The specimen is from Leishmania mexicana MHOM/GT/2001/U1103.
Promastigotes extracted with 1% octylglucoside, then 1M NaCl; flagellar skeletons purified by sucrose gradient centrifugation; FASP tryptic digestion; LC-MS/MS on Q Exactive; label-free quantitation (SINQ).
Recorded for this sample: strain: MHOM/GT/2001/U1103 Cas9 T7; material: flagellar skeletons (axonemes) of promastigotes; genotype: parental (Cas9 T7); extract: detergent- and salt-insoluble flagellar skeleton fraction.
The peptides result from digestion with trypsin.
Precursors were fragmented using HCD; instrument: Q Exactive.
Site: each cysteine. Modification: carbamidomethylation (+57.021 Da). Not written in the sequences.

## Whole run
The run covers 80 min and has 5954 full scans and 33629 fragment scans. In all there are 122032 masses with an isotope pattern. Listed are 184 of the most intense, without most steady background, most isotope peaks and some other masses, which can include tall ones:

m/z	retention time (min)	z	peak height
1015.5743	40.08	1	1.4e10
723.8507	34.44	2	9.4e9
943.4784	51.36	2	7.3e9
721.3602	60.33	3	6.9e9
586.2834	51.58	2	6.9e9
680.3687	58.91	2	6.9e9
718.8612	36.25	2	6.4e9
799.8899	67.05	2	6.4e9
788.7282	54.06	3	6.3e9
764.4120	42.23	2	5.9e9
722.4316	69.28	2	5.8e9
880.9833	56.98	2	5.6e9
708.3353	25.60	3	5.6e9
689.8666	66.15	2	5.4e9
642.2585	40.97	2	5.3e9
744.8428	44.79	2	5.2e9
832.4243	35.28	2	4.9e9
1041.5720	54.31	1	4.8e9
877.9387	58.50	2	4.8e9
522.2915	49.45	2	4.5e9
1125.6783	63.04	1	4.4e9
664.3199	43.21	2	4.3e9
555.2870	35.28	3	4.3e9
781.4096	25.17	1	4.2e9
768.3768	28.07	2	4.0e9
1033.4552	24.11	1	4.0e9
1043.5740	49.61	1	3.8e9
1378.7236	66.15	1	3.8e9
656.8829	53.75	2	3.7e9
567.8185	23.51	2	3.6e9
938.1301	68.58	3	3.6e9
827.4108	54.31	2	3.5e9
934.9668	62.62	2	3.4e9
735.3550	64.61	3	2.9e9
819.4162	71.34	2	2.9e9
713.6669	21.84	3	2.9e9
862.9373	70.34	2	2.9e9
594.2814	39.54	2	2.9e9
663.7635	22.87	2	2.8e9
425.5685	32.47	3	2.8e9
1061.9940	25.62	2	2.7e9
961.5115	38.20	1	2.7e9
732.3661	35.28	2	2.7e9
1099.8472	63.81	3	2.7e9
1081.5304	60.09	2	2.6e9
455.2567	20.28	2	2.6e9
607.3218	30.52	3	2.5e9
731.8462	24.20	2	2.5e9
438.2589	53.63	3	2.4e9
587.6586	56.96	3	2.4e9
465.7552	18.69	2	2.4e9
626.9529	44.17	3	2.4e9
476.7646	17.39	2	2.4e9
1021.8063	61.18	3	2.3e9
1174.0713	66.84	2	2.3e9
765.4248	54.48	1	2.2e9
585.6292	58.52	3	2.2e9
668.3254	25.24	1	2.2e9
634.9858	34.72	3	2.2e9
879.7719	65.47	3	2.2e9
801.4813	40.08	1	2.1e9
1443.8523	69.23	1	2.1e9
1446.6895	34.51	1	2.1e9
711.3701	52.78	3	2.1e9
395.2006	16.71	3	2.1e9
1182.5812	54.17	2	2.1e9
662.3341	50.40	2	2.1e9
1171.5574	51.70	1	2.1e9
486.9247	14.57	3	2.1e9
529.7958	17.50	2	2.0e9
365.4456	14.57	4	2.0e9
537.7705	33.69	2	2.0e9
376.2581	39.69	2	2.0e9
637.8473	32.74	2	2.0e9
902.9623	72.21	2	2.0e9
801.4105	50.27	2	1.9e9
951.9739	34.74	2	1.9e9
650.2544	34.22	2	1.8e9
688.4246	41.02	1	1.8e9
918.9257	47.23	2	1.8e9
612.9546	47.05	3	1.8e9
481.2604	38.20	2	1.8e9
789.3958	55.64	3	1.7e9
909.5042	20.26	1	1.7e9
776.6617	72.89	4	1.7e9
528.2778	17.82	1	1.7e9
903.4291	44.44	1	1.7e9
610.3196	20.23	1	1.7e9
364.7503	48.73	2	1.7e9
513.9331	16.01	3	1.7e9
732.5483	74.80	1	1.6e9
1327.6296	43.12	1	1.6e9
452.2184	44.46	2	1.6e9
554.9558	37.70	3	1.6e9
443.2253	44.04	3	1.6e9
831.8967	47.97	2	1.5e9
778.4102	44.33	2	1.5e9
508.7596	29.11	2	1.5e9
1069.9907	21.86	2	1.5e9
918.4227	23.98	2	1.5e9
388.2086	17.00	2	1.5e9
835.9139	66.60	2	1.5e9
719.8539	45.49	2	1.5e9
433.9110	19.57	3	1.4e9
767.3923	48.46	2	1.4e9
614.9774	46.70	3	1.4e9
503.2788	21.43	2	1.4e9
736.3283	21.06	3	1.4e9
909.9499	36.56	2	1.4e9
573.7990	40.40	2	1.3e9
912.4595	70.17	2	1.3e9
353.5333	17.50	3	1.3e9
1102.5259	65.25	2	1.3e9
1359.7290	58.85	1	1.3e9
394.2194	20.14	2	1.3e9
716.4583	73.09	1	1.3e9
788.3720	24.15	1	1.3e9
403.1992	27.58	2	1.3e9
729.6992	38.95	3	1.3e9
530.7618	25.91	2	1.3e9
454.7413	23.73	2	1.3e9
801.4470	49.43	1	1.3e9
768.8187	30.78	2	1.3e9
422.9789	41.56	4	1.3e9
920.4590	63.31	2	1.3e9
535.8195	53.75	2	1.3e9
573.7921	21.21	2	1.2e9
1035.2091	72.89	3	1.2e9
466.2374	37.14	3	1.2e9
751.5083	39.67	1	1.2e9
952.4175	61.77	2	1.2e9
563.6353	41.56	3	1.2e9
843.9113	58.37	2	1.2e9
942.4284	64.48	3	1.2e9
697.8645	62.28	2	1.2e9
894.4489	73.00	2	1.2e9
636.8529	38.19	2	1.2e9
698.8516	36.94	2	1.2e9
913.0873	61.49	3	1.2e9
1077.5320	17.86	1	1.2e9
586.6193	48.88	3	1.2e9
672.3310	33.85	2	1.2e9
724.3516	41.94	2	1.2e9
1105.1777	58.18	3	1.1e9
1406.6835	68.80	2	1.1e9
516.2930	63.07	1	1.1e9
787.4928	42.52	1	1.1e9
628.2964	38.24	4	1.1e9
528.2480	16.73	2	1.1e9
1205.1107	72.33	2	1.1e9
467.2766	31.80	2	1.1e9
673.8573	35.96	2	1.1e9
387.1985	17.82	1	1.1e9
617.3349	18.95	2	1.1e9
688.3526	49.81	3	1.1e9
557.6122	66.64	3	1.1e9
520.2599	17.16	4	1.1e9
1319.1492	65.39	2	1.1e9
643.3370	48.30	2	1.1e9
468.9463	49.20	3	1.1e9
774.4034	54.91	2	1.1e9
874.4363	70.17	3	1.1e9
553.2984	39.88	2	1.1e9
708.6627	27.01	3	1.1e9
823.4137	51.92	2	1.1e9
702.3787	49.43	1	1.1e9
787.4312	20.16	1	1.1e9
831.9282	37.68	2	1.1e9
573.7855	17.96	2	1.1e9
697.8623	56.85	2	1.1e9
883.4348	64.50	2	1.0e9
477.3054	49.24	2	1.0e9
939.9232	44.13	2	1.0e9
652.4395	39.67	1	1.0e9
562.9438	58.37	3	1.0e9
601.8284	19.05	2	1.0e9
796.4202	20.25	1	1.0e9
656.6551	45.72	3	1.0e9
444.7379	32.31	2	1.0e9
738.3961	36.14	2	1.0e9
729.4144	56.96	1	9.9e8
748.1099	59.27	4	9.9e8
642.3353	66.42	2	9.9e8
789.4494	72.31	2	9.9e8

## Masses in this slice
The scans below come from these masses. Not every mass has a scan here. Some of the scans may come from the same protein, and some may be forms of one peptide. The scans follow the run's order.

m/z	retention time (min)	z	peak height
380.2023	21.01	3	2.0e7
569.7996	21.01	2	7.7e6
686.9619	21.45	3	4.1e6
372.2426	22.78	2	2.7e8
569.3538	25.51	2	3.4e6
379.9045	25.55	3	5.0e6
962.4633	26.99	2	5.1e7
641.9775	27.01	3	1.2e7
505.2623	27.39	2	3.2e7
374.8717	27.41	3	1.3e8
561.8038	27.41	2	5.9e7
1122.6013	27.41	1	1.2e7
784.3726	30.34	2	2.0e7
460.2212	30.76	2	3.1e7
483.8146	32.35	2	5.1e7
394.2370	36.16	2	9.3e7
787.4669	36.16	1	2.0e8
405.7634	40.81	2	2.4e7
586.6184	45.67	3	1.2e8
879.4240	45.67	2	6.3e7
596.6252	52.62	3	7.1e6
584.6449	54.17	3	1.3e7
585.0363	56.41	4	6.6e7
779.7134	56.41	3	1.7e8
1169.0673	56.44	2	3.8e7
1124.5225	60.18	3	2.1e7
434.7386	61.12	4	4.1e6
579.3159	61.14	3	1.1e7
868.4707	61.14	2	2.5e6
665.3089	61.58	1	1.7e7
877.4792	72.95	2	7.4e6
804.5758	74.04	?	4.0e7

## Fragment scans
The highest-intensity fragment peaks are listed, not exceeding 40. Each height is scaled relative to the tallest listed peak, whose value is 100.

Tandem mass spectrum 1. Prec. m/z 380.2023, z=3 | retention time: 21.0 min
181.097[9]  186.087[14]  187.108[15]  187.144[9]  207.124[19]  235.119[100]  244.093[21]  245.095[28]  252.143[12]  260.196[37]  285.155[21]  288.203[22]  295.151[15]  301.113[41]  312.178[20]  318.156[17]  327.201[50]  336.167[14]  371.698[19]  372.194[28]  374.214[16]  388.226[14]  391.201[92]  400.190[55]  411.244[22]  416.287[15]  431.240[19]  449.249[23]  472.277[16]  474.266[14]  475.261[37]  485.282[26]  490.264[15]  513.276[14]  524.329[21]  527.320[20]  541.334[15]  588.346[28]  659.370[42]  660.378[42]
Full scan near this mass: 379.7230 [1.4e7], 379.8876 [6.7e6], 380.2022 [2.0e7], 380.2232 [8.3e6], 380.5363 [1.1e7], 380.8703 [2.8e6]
Peak labels:
y3 391.20
y6(2+) 371.70
b6(2+) 318.16
y3-64 327.20
y5-64 541.33
Best candidate: IGEPHTIPM[Oxidation]K, probability 90%

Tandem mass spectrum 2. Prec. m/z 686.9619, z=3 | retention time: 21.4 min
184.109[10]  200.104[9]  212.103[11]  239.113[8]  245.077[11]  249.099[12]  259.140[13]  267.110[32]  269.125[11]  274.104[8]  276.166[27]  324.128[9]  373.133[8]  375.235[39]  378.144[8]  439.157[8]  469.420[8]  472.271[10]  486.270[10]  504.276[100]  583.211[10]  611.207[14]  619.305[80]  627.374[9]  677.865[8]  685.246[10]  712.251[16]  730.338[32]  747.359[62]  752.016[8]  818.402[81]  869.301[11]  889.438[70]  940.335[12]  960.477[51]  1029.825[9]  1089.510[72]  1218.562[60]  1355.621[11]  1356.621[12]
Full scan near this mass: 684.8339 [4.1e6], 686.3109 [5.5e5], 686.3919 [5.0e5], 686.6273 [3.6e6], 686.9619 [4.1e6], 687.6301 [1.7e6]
Peak labels:
y2 276.17
y3 375.24
y4 504.28
y5 619.31
y6 747.36
y7 818.40
y8 889.44
y9 960.48
y10 1089.51
y11 1218.56
y12 1355.62
y2-17 259.14
y4-18 486.27
y6-17 730.34
b3-18 212.10
b4-18 269.13
b8-18 685.25
int AQ 200.10
int EH-28 239.11
int DE 245.08
int EH-18 249.10
int EH 267.11
int TGD 274.10
int GEH 324.13
int QDE 373.13
int DGEH 439.16
y12+i 1356.62
Best candidate: GATGDDGEHEEAAAQDEVTR isolated at M+1, probability 99%

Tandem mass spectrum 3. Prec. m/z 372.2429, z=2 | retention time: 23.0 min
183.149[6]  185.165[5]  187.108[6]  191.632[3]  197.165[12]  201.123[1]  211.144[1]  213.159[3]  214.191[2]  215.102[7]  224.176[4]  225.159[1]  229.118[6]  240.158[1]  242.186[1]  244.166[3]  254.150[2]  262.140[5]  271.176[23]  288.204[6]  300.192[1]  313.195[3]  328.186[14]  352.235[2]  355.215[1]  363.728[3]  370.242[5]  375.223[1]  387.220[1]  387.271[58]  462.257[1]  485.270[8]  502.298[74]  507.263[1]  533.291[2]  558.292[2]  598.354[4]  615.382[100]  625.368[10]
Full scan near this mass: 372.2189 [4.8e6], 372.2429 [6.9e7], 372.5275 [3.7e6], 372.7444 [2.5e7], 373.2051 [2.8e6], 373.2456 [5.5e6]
Peak labels: -
Best candidate: no reliable match

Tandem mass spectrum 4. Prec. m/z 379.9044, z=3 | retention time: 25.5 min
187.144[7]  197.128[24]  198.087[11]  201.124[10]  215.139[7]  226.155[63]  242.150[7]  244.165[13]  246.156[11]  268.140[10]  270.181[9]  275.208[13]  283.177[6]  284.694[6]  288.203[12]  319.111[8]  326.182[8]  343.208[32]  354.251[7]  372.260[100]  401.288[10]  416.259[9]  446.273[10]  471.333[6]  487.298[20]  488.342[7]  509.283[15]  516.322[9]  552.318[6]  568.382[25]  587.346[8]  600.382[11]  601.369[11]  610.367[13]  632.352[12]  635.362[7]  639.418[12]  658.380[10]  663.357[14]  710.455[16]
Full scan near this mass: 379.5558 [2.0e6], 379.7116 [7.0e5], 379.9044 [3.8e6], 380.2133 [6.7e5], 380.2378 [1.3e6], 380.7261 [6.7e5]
Peak labels:
y2 275.21
y3 372.26
y4 471.33
y5 568.38
y5(2+) 284.69
y6 639.42
y7 710.46
y3-18 354.25
b3-18 198.09
b7-18 552.32
b11-18(2+) 487.30
int VAA 242.15
int GIV 270.18
Best candidate: GTGIVAAPVPKK, probability 99%

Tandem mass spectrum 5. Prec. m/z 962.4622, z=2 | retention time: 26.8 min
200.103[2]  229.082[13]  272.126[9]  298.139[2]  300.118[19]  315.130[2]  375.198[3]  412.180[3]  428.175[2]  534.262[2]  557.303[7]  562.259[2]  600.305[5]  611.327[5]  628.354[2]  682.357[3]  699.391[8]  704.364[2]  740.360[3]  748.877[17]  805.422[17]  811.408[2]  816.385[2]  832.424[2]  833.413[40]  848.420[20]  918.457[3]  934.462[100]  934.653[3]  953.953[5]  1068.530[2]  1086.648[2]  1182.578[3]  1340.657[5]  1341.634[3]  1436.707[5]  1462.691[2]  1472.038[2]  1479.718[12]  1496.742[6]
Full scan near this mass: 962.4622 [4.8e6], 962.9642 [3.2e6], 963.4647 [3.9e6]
Peak labels:
y3 375.20
y5 628.35
y6 699.39
y11(2+) 600.31
y14 1496.74
y14(2+) 748.88
y16(2+) 848.42
b2 229.08
b3 300.12
b4 428.18
y5-17 611.33
y6-17 682.36
y7-17 811.41
y10-17 1068.53
y11-17 1182.58
y14-17 1479.72
y14-17(2+) 740.36
a3 272.13
prec-17(2+) 953.95
int PAE 298.14
int DAQ 315.13
int DAQP 412.18
Best candidate: [Acetyl]-ADAQPAENTGVEAPRAER, probability 90%

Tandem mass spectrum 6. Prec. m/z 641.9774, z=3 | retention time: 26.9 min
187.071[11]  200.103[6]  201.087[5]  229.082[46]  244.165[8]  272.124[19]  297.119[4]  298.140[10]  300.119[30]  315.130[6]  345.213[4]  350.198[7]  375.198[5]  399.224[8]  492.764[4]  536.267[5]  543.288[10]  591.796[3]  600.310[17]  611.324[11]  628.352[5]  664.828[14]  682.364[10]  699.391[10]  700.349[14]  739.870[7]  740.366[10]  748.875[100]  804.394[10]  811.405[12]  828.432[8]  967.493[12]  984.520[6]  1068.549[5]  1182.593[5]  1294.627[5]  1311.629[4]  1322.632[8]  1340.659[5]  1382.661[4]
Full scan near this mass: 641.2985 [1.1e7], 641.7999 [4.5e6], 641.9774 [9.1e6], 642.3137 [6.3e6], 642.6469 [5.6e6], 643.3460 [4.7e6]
The same neutral mass as scan 5, in a different charge state and at about the same time. Shared peaks include that scan's b2, b3, y3, y5, y6, y11(2+) and y14(2+).
Peak labels:
y3 375.20
y5 628.35
y6 699.39
y6(2+) 350.20
y7 828.43
y9 984.52
y9(2+) 492.76
y10(2+) 543.29
y11(2+) 600.31
y12(2+) 664.83
y13(2+) 700.35
y14(2+) 748.88
b2 229.08
b3 300.12
y5-17 611.32
y6-17 682.36
y7-17 811.41
y9-17 967.49
y10-17 1068.55
y11-17 1182.59
y11-17(2+) 591.80
y12-17 1311.63
y13-17 1382.66
y14-18(2+) 739.87
y14-17(2+) 740.37
y15-17(2+) 804.39
a2 201.09
a3 272.12
int DA 187.07
int AQ 200.10
int PAE 298.14
int DAQ 315.13
Best candidate: [Acetyl]-ADAQPAENTGVEAPRAER, probability 99%

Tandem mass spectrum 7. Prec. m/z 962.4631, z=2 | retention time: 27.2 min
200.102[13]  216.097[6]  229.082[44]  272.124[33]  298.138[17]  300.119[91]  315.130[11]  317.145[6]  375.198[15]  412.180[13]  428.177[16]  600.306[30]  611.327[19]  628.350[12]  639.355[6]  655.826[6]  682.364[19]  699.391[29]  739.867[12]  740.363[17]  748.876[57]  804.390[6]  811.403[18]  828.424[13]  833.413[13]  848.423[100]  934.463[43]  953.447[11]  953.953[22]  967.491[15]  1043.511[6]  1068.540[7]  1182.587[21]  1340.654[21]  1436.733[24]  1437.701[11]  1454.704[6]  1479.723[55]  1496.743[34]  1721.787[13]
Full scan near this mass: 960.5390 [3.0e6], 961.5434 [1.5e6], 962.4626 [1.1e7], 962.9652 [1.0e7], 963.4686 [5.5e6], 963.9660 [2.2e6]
Same neutral mass as scan 6, in a different charge state and at about the same time. Shared peaks include scan 6's b2, b3, y3, y5, y6, y7, y11(2+) and y14(2+).
Peak labels:
y3 375.20
y5 628.35
y6 699.39
y7 828.42
y11(2+) 600.31
y14 1496.74
y14(2+) 748.88
y16(2+) 848.42
b2 229.08
b3 300.12
b4 428.18
y5-17 611.33
y6-17 682.36
y7-17 811.40
y9-17 967.49
y10-17 1068.54
y11-17 1182.59
y12-18(2+) 655.83
y14-17 1479.72
y14-18(2+) 739.87
y14-17(2+) 740.36
y15-17(2+) 804.39
a3 272.12
prec-18(2+) 953.45
prec-17(2+) 953.95
int AQ 200.10
int NT 216.10
int PAE 298.14
int DAQ 315.13
int DAQP 412.18
Best candidate: [Acetyl]-ADAQPAENTGVEAPRAER, probability 90%

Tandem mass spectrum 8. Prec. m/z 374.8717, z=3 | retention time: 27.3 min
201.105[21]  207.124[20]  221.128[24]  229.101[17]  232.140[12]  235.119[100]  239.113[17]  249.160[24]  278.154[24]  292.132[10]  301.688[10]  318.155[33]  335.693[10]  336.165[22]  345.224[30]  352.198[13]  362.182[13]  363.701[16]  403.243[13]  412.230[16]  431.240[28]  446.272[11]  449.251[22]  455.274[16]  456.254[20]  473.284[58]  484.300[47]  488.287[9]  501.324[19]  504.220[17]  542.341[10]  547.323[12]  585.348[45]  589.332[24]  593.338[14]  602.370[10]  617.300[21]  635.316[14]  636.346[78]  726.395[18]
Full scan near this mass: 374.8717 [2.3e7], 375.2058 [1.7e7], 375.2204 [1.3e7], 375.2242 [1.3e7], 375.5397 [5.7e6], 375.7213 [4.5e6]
Peak labels:
y2 278.15
y4 488.29
y5 589.33
y6 726.40
y6(2+) 363.70
y7(2+) 412.23
b6 635.32
b6(2+) 318.16
b6-18 617.30
Best candidate: IGEPHTIPMK, probability 99%

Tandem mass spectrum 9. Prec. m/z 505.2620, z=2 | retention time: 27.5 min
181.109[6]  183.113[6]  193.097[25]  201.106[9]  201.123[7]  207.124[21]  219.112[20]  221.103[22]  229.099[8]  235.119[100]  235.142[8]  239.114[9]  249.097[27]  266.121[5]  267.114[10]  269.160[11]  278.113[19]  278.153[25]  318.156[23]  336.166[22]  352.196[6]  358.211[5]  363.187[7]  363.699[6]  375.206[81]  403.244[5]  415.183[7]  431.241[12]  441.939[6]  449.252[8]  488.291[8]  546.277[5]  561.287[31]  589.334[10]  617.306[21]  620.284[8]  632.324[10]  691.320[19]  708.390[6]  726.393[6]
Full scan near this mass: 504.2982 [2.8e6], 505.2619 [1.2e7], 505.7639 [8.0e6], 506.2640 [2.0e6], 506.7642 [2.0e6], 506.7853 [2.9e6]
Relative to scan 8, this peptide measures about 113.08 Da lighter. The two peak together, so the shorter may have broken off the longer in the ion source. Recurring here: scan 8's y2, y4, y5, y6 and y6(2+).
Peak labels:
y2 278.15
y3 375.21
y4 488.29
y5 589.33
y6 726.39
y6(2+) 363.70
b6(2+) 318.16
y6-18 708.39
b6-18 617.31
int PHT 336.17
int HTI 352.20
Best candidate: GEPHTIPMK, probability 98%

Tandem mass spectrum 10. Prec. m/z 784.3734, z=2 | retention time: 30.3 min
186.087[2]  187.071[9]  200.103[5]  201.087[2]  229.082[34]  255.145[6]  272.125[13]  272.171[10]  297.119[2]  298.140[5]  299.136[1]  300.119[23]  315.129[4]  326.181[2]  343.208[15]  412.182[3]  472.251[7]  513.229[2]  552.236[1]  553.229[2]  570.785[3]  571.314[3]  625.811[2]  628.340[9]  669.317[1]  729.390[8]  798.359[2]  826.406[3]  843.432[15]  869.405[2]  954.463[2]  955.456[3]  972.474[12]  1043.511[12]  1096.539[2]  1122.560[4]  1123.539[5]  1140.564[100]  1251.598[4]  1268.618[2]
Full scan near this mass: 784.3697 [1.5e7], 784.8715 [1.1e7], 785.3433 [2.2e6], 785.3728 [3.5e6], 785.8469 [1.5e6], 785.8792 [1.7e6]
Against scan 5, this peptide measures about 356.18 Da lighter. The peaks in common include scan 5's b2 and b3. Moved by the same mass, divided by the ion's charge: scan 5's y5 to 272.17 (y2 here), y6 to 343.21 (y3 here), y14 to 1140.56 (y11 here), y14(2+) to 570.79 (y11(2+) here).
Peak labels:
y2 272.17
y3 343.21
y4 472.25
y5 571.31
y6 628.34
y7 729.39
y8 843.43
y9 972.47
y10 1043.51
y11 1140.56
y11(2+) 570.79
y12 1268.62
b2 229.08
b3 300.12
y2-17 255.15
y3-17 326.18
y8-17 826.41
y9-18 954.46
y9-17 955.46
y11-18 1122.56
y11-17 1123.54
y12-17 1251.60
y12-18(2+) 625.81
a2 201.09
a3 272.13
int DA 187.07
int AQ 200.10
int PAE 298.14
int DAQ 315.13
int DAQP 412.18
int PAENT 513.23
Best candidate: [Acetyl]-ADAQPAENTGVEAPR, probability 99%

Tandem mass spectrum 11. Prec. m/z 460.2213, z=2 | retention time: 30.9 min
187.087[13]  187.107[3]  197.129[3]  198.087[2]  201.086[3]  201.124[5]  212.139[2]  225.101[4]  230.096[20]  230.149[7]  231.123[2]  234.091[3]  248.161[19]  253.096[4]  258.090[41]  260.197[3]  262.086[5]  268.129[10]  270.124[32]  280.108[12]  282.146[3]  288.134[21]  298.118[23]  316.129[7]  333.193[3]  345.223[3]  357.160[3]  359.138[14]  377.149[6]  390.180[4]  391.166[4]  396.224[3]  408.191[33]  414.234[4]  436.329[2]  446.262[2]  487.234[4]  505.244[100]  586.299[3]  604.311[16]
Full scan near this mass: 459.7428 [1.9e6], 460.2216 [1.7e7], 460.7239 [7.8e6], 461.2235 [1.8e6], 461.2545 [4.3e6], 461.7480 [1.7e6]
Peak labels:
y2 248.16
y3 408.19
y4 505.24
y5 604.31
b2 316.13
y2-18 230.15
y3-18 390.18
y3-17 391.17
y4-18 487.23
y5-18 586.30
b2-18 298.12
a2 288.13
int VP 197.13
int PC-28 230.10
int CT-28 234.09
int PC 258.09
int CT 262.09
int VPC 357.16
int PCT 359.14
Best candidate: EWVPCTK, probability 99%

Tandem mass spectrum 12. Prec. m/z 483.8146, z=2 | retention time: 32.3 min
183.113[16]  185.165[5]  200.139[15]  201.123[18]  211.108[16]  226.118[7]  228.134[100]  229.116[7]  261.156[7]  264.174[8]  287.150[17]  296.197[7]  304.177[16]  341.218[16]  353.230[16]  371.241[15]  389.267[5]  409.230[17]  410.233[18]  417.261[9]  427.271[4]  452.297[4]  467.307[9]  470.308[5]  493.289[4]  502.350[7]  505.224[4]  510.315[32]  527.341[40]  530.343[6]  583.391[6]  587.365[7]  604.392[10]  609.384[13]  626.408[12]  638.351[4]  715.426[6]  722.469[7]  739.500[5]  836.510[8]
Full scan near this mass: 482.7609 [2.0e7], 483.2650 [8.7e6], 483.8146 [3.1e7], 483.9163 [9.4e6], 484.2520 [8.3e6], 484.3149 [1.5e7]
Peak labels:
y4 527.34
y4(2+) 264.17
y5 626.41
y6 739.50
y7(2+) 427.27
b2 228.13
b3 341.22
y4-17 510.32
y5-17 609.38
y6-17 722.47
y7-17 836.51
b2-17 211.11
a2 200.14
int VPV 296.20
int PVR 353.23
int VPVR 452.30
Best candidate: LNIVPVRR, probability 99%
Looks chimeric with: FRIIGQTEDENK, charge 3, m/z 483.92; its peaks: y2 261.16, b2 304.18, b3 417.26, y4 505.22, b4 530.34, b5 587.37, b6 715.43

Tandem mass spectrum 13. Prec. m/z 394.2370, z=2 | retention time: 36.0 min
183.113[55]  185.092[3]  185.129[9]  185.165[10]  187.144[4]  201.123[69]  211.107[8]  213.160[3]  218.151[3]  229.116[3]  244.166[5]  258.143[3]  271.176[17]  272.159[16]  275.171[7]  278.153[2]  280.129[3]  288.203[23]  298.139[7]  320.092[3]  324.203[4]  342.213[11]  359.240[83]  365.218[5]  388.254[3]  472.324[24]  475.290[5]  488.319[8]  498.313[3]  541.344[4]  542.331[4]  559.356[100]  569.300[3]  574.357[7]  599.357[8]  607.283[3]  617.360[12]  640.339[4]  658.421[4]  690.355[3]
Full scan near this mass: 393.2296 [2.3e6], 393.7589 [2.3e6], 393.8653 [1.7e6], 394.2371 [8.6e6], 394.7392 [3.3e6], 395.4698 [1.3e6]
Peak labels:
y2 288.20
y3 359.24
y4 472.32
y5 559.36
y6 658.42
b2 229.12
y2-17 271.18
y3-17 342.21
y5-18 541.34
y5-17 542.33
b2-18 211.11
b3-18 298.14
a2 201.12
int LA 185.13
int SLA 272.16
Best candidate: EVSLAIR, probability 95%

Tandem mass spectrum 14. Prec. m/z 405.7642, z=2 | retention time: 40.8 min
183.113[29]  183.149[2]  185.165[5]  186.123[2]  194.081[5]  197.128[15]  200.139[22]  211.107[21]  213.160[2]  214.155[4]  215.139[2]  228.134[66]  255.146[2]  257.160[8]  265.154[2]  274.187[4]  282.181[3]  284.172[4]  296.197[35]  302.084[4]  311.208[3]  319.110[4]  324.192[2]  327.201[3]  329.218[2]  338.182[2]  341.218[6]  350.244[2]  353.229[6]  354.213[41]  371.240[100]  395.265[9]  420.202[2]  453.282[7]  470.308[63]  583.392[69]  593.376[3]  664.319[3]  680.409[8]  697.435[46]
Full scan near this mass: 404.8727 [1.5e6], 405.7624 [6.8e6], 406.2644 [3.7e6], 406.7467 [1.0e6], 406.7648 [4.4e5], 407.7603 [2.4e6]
Compared with scan 12, this peptide measures about 156.10 Da lighter. The peaks in common include scan 12's b2 and b3. Shifted by that mass: that scan's y4 to 371.24 (y3 here), y5 to 470.31 (y4 here), y6 to 583.39 (y5 here).
Peak labels:
y2 274.19
y3 371.24
y4 470.31
y5 583.39
y6 697.44
b2 228.13
b3 341.22
y2-17 257.16
y3-18 353.23
y3-17 354.21
y4-17 453.28
y6-17 680.41
b2-17 211.11
b3-17 324.19
a2 200.14
int IV-28 185.17
int VP 197.13
int IV 213.16
int VPV 296.20
int NIV 327.20
Best candidate: LNIVPVR, probability 99%

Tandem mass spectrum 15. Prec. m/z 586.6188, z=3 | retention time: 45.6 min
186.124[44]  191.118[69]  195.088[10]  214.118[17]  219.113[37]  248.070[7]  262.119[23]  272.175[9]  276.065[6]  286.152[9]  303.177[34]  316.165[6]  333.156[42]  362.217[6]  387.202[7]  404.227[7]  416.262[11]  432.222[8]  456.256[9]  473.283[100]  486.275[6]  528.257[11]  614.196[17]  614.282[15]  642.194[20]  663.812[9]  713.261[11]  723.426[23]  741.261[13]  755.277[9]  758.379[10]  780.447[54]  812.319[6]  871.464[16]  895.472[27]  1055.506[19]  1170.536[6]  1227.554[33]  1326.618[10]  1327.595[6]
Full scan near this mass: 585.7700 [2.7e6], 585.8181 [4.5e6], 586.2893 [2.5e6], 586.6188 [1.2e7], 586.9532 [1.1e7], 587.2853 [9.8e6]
Peak labels:
y3 303.18
y4 416.26
y5 473.28
y7 723.43
y7(2+) 362.22
y8 780.45
y9 895.47
y10 1055.51
y10(2+) 528.26
y11 1170.54
y12 1227.55
y12(2+) 614.28
y13 1326.62
y13(2+) 663.81
b2 219.11
b3 333.16
b4 432.22
y3-17 286.15
y5-17 456.26
a2 191.12
a4 404.23
int NV-28 186.12
int GH 195.09
int NV 214.12
int DC-28 248.07
int FN 262.12
int DC 276.07
Best candidate: AFNVVGDCDGHIGIGAR, probability 99%

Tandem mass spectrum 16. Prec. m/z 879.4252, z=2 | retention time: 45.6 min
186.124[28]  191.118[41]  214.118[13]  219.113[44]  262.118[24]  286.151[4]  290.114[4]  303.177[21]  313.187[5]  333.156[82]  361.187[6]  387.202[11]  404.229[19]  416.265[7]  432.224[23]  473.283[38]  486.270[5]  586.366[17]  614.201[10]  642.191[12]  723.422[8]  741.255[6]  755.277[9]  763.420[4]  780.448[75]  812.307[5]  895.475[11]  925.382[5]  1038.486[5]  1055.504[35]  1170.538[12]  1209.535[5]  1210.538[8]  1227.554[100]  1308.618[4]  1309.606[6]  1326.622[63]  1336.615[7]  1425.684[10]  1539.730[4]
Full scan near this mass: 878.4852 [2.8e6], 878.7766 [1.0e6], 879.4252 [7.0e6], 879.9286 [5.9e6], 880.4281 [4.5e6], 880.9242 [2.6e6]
The same neutral mass as scan 15, in a different charge state and at about the same time. Shared peaks include that scan's y5, y7, y8, y9, y10, y11, y12 and y13.
Peak labels:
y3 303.18
y4 416.27
y5 473.28
y6 586.37
y7 723.42
y8 780.45
y9 895.48
y10 1055.50
y11 1170.54
y12 1227.55
y13 1326.62
y14 1425.68
y15 1539.73
b2 219.11
b3 333.16
b4 432.22
y3-17 286.15
y8-17 763.42
y10-17 1038.49
y12-18 1209.54
y12-17 1210.54
y13-18 1308.62
y13-17 1309.61
a2 191.12
a4 404.23
int NV-28 186.12
int NV 214.12
int FN 262.12
int NVV 313.19
int FNV 361.19
Best candidate: AFNVVGDCDGHIGIGAR, probability 99%

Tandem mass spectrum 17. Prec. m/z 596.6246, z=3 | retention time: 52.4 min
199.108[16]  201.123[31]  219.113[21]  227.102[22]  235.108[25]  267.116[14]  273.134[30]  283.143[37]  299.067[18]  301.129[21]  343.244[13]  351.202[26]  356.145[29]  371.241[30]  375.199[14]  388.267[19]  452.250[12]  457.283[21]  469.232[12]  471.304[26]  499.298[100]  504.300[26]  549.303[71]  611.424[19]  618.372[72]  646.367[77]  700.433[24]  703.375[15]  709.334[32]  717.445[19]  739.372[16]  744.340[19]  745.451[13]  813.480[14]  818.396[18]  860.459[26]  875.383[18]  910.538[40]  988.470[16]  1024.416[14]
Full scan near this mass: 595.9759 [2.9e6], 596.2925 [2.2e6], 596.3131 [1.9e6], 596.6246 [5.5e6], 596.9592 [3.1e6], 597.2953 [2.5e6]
Peak labels:
y7 744.34
y8 875.38
y9 988.47
b2 201.12
Best candidate: TVMPEEILMSGGHQMK, probability 90%

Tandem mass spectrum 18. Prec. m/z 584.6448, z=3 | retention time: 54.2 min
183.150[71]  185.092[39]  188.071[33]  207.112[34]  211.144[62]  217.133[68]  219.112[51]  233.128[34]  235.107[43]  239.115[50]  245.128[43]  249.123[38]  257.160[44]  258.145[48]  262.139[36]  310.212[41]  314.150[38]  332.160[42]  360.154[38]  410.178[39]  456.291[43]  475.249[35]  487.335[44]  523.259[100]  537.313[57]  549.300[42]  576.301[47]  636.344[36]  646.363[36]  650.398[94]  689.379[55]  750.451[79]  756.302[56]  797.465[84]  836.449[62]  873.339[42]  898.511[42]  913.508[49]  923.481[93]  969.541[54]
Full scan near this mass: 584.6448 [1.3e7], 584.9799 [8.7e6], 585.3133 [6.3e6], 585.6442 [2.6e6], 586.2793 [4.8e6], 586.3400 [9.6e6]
Peak labels:
y4 487.34
y5 650.40
y6 797.47
y7 898.51
y8 969.54
b2 239.12
b4 410.18
b5 523.26
b5(2+) 262.14
b6 636.34
Best candidate: THGNLIM[Oxidation]ATFYALRK, probability 99%
Looks chimeric with: FPSFLTAEQK, charge 2, m/z 584.30; its peaks: b2 245.13, b3 332.16, y4 475.25, y5 576.30, y6 689.38, y7 836.45, y8 923.48

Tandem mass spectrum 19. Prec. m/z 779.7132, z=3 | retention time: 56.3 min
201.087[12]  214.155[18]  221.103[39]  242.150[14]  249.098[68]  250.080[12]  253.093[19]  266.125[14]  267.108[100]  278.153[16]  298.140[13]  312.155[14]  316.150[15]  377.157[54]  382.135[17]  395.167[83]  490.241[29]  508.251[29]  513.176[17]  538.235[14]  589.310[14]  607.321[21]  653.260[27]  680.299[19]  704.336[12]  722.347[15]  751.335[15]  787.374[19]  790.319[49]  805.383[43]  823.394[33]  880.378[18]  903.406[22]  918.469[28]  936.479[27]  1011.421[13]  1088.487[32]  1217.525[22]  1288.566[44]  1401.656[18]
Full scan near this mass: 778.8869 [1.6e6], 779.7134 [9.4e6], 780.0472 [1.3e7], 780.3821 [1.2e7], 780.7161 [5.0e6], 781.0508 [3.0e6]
Peak labels:
y2 278.15
y4 538.24
y5 653.26
y6 790.32
y7 903.41
y9 1088.49
y10 1217.53
y11 1288.57
y12 1401.66
b2 267.11
b3 395.17
b4 508.25
b5 607.32
b6 722.35
b7 823.39
b8 936.48
b2-18 249.10
b3-18 377.16
b4-18 490.24
b5-18 589.31
b6-18 704.34
b7-18 805.38
b8-18 918.47
int AE 201.09
int QI-28 214.16
int QI 242.15
int HD 253.09
int HQ 266.13
int VDT-18 298.14
int VDT 316.15
int HDE 382.14
int HDEM 513.18
Best candidate: EHQIVDTLIAEGQLHDEMMK, probability 99%

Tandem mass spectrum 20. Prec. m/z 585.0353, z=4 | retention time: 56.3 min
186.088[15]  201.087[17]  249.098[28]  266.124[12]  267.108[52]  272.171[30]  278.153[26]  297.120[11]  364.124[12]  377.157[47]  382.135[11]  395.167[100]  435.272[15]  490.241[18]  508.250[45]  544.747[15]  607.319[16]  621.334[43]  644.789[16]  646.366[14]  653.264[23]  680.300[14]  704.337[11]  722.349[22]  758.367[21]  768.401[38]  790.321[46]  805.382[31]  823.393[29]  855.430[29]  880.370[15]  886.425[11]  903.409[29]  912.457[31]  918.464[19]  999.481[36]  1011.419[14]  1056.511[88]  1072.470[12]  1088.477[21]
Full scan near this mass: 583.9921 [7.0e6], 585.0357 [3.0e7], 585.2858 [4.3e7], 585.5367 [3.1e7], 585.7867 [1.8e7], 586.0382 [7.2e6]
The same neutral mass as scan 19, in a different charge state and at about the same time. Shared peaks include scan 19's b5, b6, b7, y2, y5, y6, y7 and y9.
Peak labels:
y2 278.15
y5 653.26
y6 790.32
y7 903.41
y9 1088.48
y9(2+) 544.75
y11(2+) 644.79
b2 267.11
b3 395.17
b4 508.25
b5 607.32
b6 722.35
b7 823.39
b2-18 249.10
b3-18 377.16
b4-18 490.24
b6-18 704.34
b7-18 805.38
b8-18 918.46
int GQ 186.09
int AE 201.09
int HQ 266.12
int HDE-18 364.12
int HDE 382.14
Best candidate: EHQIVDTLIAEGQLHDEMMK, probability 99%

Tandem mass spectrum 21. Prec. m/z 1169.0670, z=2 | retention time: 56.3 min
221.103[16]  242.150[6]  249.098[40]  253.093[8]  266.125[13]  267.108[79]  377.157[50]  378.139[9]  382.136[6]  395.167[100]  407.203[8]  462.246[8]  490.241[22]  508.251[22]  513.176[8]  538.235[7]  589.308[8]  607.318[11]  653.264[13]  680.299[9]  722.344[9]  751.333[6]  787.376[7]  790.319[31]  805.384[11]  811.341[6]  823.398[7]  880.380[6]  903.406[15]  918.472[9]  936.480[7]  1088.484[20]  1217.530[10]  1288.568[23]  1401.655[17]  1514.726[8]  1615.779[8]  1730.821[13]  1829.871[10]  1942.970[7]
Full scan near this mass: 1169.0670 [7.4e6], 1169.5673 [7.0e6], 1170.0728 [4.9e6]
The same neutral mass as scan 19, at another charge and at about the same time. Shared peaks include scan 19's y4, y5, y6, y7, y9, y10, y11 and y12.
Peak labels:
y4 538.24
y5 653.26
y6 790.32
y7 903.41
y9 1088.48
y10 1217.53
y11 1288.57
y12 1401.66
y13 1514.73
y14 1615.78
y15 1730.82
y16 1829.87
y17 1942.97
b2 267.11
b3 395.17
b4 508.25
b5 607.32
b6 722.34
b7 823.40
b8 936.48
b2-18 249.10
b3-18 377.16
b3-17 378.14
b4-18 490.24
b5-18 589.31
b7-18 805.38
b8-18 918.47
int QI 242.15
int HD 253.09
int HQ 266.13
int HDE 382.14
int HDEM 513.18
Best candidate: EHQIVDTLIAEGQLHDEMMK, probability 99%

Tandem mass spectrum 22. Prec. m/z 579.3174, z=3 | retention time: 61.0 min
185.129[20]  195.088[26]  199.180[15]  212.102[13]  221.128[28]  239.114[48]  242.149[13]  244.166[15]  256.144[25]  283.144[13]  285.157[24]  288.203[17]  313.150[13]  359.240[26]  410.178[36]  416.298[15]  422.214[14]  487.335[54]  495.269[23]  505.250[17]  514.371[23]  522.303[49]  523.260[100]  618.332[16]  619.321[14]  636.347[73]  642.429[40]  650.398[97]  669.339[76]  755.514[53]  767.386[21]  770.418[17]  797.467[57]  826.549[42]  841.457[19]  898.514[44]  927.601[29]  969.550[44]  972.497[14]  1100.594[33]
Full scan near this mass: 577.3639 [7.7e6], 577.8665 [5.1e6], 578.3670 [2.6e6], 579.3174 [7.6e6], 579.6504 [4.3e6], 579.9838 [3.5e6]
Against scan 18, this peptide measures about 15.98 Da lighter. Recurring here: scan 18's b4, b5, b6, y4, y5, y6, y7 and y8.
Peak labels:
y3 416.30
y4 487.34
y5 650.40
y6 797.47
y7 898.51
y8 969.55
y9 1100.59
b2 239.11
b4 410.18
b5 523.26
b6 636.35
b7 767.39
b5-18 505.25
b6-18 618.33
b6-17 619.32
a5 495.27
int AL 185.13
int HG 195.09
int GNL 285.16
int HGNL 422.21
Best candidate: THGNLIMATFYALRK, probability 99%

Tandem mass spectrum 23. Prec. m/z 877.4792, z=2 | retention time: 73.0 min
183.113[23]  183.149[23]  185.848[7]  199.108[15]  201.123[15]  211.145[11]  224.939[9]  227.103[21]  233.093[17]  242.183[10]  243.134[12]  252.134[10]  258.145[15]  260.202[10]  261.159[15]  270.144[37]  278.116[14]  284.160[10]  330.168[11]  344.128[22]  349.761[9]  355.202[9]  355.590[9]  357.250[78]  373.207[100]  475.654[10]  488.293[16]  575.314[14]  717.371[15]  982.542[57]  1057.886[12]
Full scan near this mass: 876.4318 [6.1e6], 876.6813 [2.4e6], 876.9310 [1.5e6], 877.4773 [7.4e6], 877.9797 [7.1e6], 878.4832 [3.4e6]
Peak labels:
y2 260.20
y3 357.25
y4 488.29
y5 575.31
y8 982.54
b2 201.12
b2-18 183.11
b3-18 270.14
int SLE 330.17
Best candidate: VTSLEEIFLFSMPIK, probability 90%

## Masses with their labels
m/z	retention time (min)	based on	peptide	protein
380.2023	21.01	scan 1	IGEPHTIPM[Oxidation]K	Small ribosomal subunit protein uS5 (E9B2G6)
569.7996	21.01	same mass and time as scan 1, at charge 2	IGEPHTIPM[Oxidation]K	Small ribosomal subunit protein uS5 (E9B2G6)
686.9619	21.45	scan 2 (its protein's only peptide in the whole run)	GATGDDGEHEEAAAQDEVTR isolated at M+1	U3 snoRNA-associated protein UTP11 (E9AS19) (rests on one peptide)
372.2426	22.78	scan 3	no label	-
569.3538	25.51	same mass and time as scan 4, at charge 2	GTGIVAAPVPKK	Small ribosomal subunit protein uS5 (E9B2G6)
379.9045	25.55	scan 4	GTGIVAAPVPKK	Small ribosomal subunit protein uS5 (E9B2G6)
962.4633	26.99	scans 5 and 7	[Acetyl]-ADAQPAENTGVEAPRAER	Small ribosomal subunit protein uS5 (E9B2G6)
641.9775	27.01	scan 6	[Acetyl]-ADAQPAENTGVEAPRAER	Small ribosomal subunit protein uS5 (E9B2G6)
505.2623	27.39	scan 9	GEPHTIPMK	Small ribosomal subunit protein uS5 (E9B2G6)
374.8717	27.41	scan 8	IGEPHTIPMK	Small ribosomal subunit protein uS5 (E9B2G6)
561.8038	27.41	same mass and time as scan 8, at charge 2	IGEPHTIPMK	Small ribosomal subunit protein uS5 (E9B2G6)
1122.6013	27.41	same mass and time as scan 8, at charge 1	IGEPHTIPMK	Small ribosomal subunit protein uS5 (E9B2G6)
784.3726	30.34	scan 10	[Acetyl]-ADAQPAENTGVEAPR	Small ribosomal subunit protein uS5 (E9B2G6)
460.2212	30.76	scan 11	EWVPCTK	Small ribosomal subunit protein uS5 (E9B2G6)
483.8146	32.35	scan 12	LNIVPVRR	Small ribosomal subunit protein uS5 (E9B2G6)
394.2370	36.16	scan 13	EVSLAIR	Small ribosomal subunit protein uS5 (E9B2G6)
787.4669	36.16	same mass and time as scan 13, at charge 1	EVSLAIR	Small ribosomal subunit protein uS5 (E9B2G6)
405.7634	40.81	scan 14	LNIVPVR	Small ribosomal subunit protein uS5 (E9B2G6)
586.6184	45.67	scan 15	AFNVVGDCDGHIGIGAR	Small ribosomal subunit protein uS5 (E9B2G6)
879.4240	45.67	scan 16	AFNVVGDCDGHIGIGAR	Small ribosomal subunit protein uS5 (E9B2G6)
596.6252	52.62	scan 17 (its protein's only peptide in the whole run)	TVMPEEILMSGGHQMK	U3 snoRNA-associated protein UTP11 (E9AS19) (rests on one peptide)
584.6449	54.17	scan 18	THGNLIM[Oxidation]ATFYALRK	Small ribosomal subunit protein uS5 (E9B2G6)
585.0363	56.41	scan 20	EHQIVDTLIAEGQLHDEMMK	Small ribosomal subunit protein uS5 (E9B2G6)
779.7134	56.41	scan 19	EHQIVDTLIAEGQLHDEMMK	Small ribosomal subunit protein uS5 (E9B2G6)
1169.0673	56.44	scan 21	EHQIVDTLIAEGQLHDEMMK	Small ribosomal subunit protein uS5 (E9B2G6)
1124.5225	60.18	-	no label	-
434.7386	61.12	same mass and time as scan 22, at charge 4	THGNLIMATFYALRK	Small ribosomal subunit protein uS5 (E9B2G6)
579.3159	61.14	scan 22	THGNLIMATFYALRK	Small ribosomal subunit protein uS5 (E9B2G6)
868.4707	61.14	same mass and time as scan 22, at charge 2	THGNLIMATFYALRK	Small ribosomal subunit protein uS5 (E9B2G6)
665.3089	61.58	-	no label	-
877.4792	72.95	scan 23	VTSLEEIFLFSMPIK	Small ribosomal subunit protein uS5 (E9B2G6)
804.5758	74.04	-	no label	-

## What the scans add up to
- Scans 1, 4, 5, 6, 7, 8, 9, 10, 11, 12, 13, 14, 15, 16, 18, 19, 20, 21, 22 and 23: 13 peptides of Small ribosomal subunit protein uS5 (LMXM_31_0450, E9B2G6). These scans cover residues 2-19, 43-49, 59-93, 111-127, 131-137, 145-152, 159-168, 186-197 and 217-231 of its 264 residues.
- Scans 2 and 17: 2 peptides of U3 snoRNA-associated protein UTP11 (LMXM_19_0670, E9AS19). These scans cover residues 193-208 and 274-293 of its 361 residues.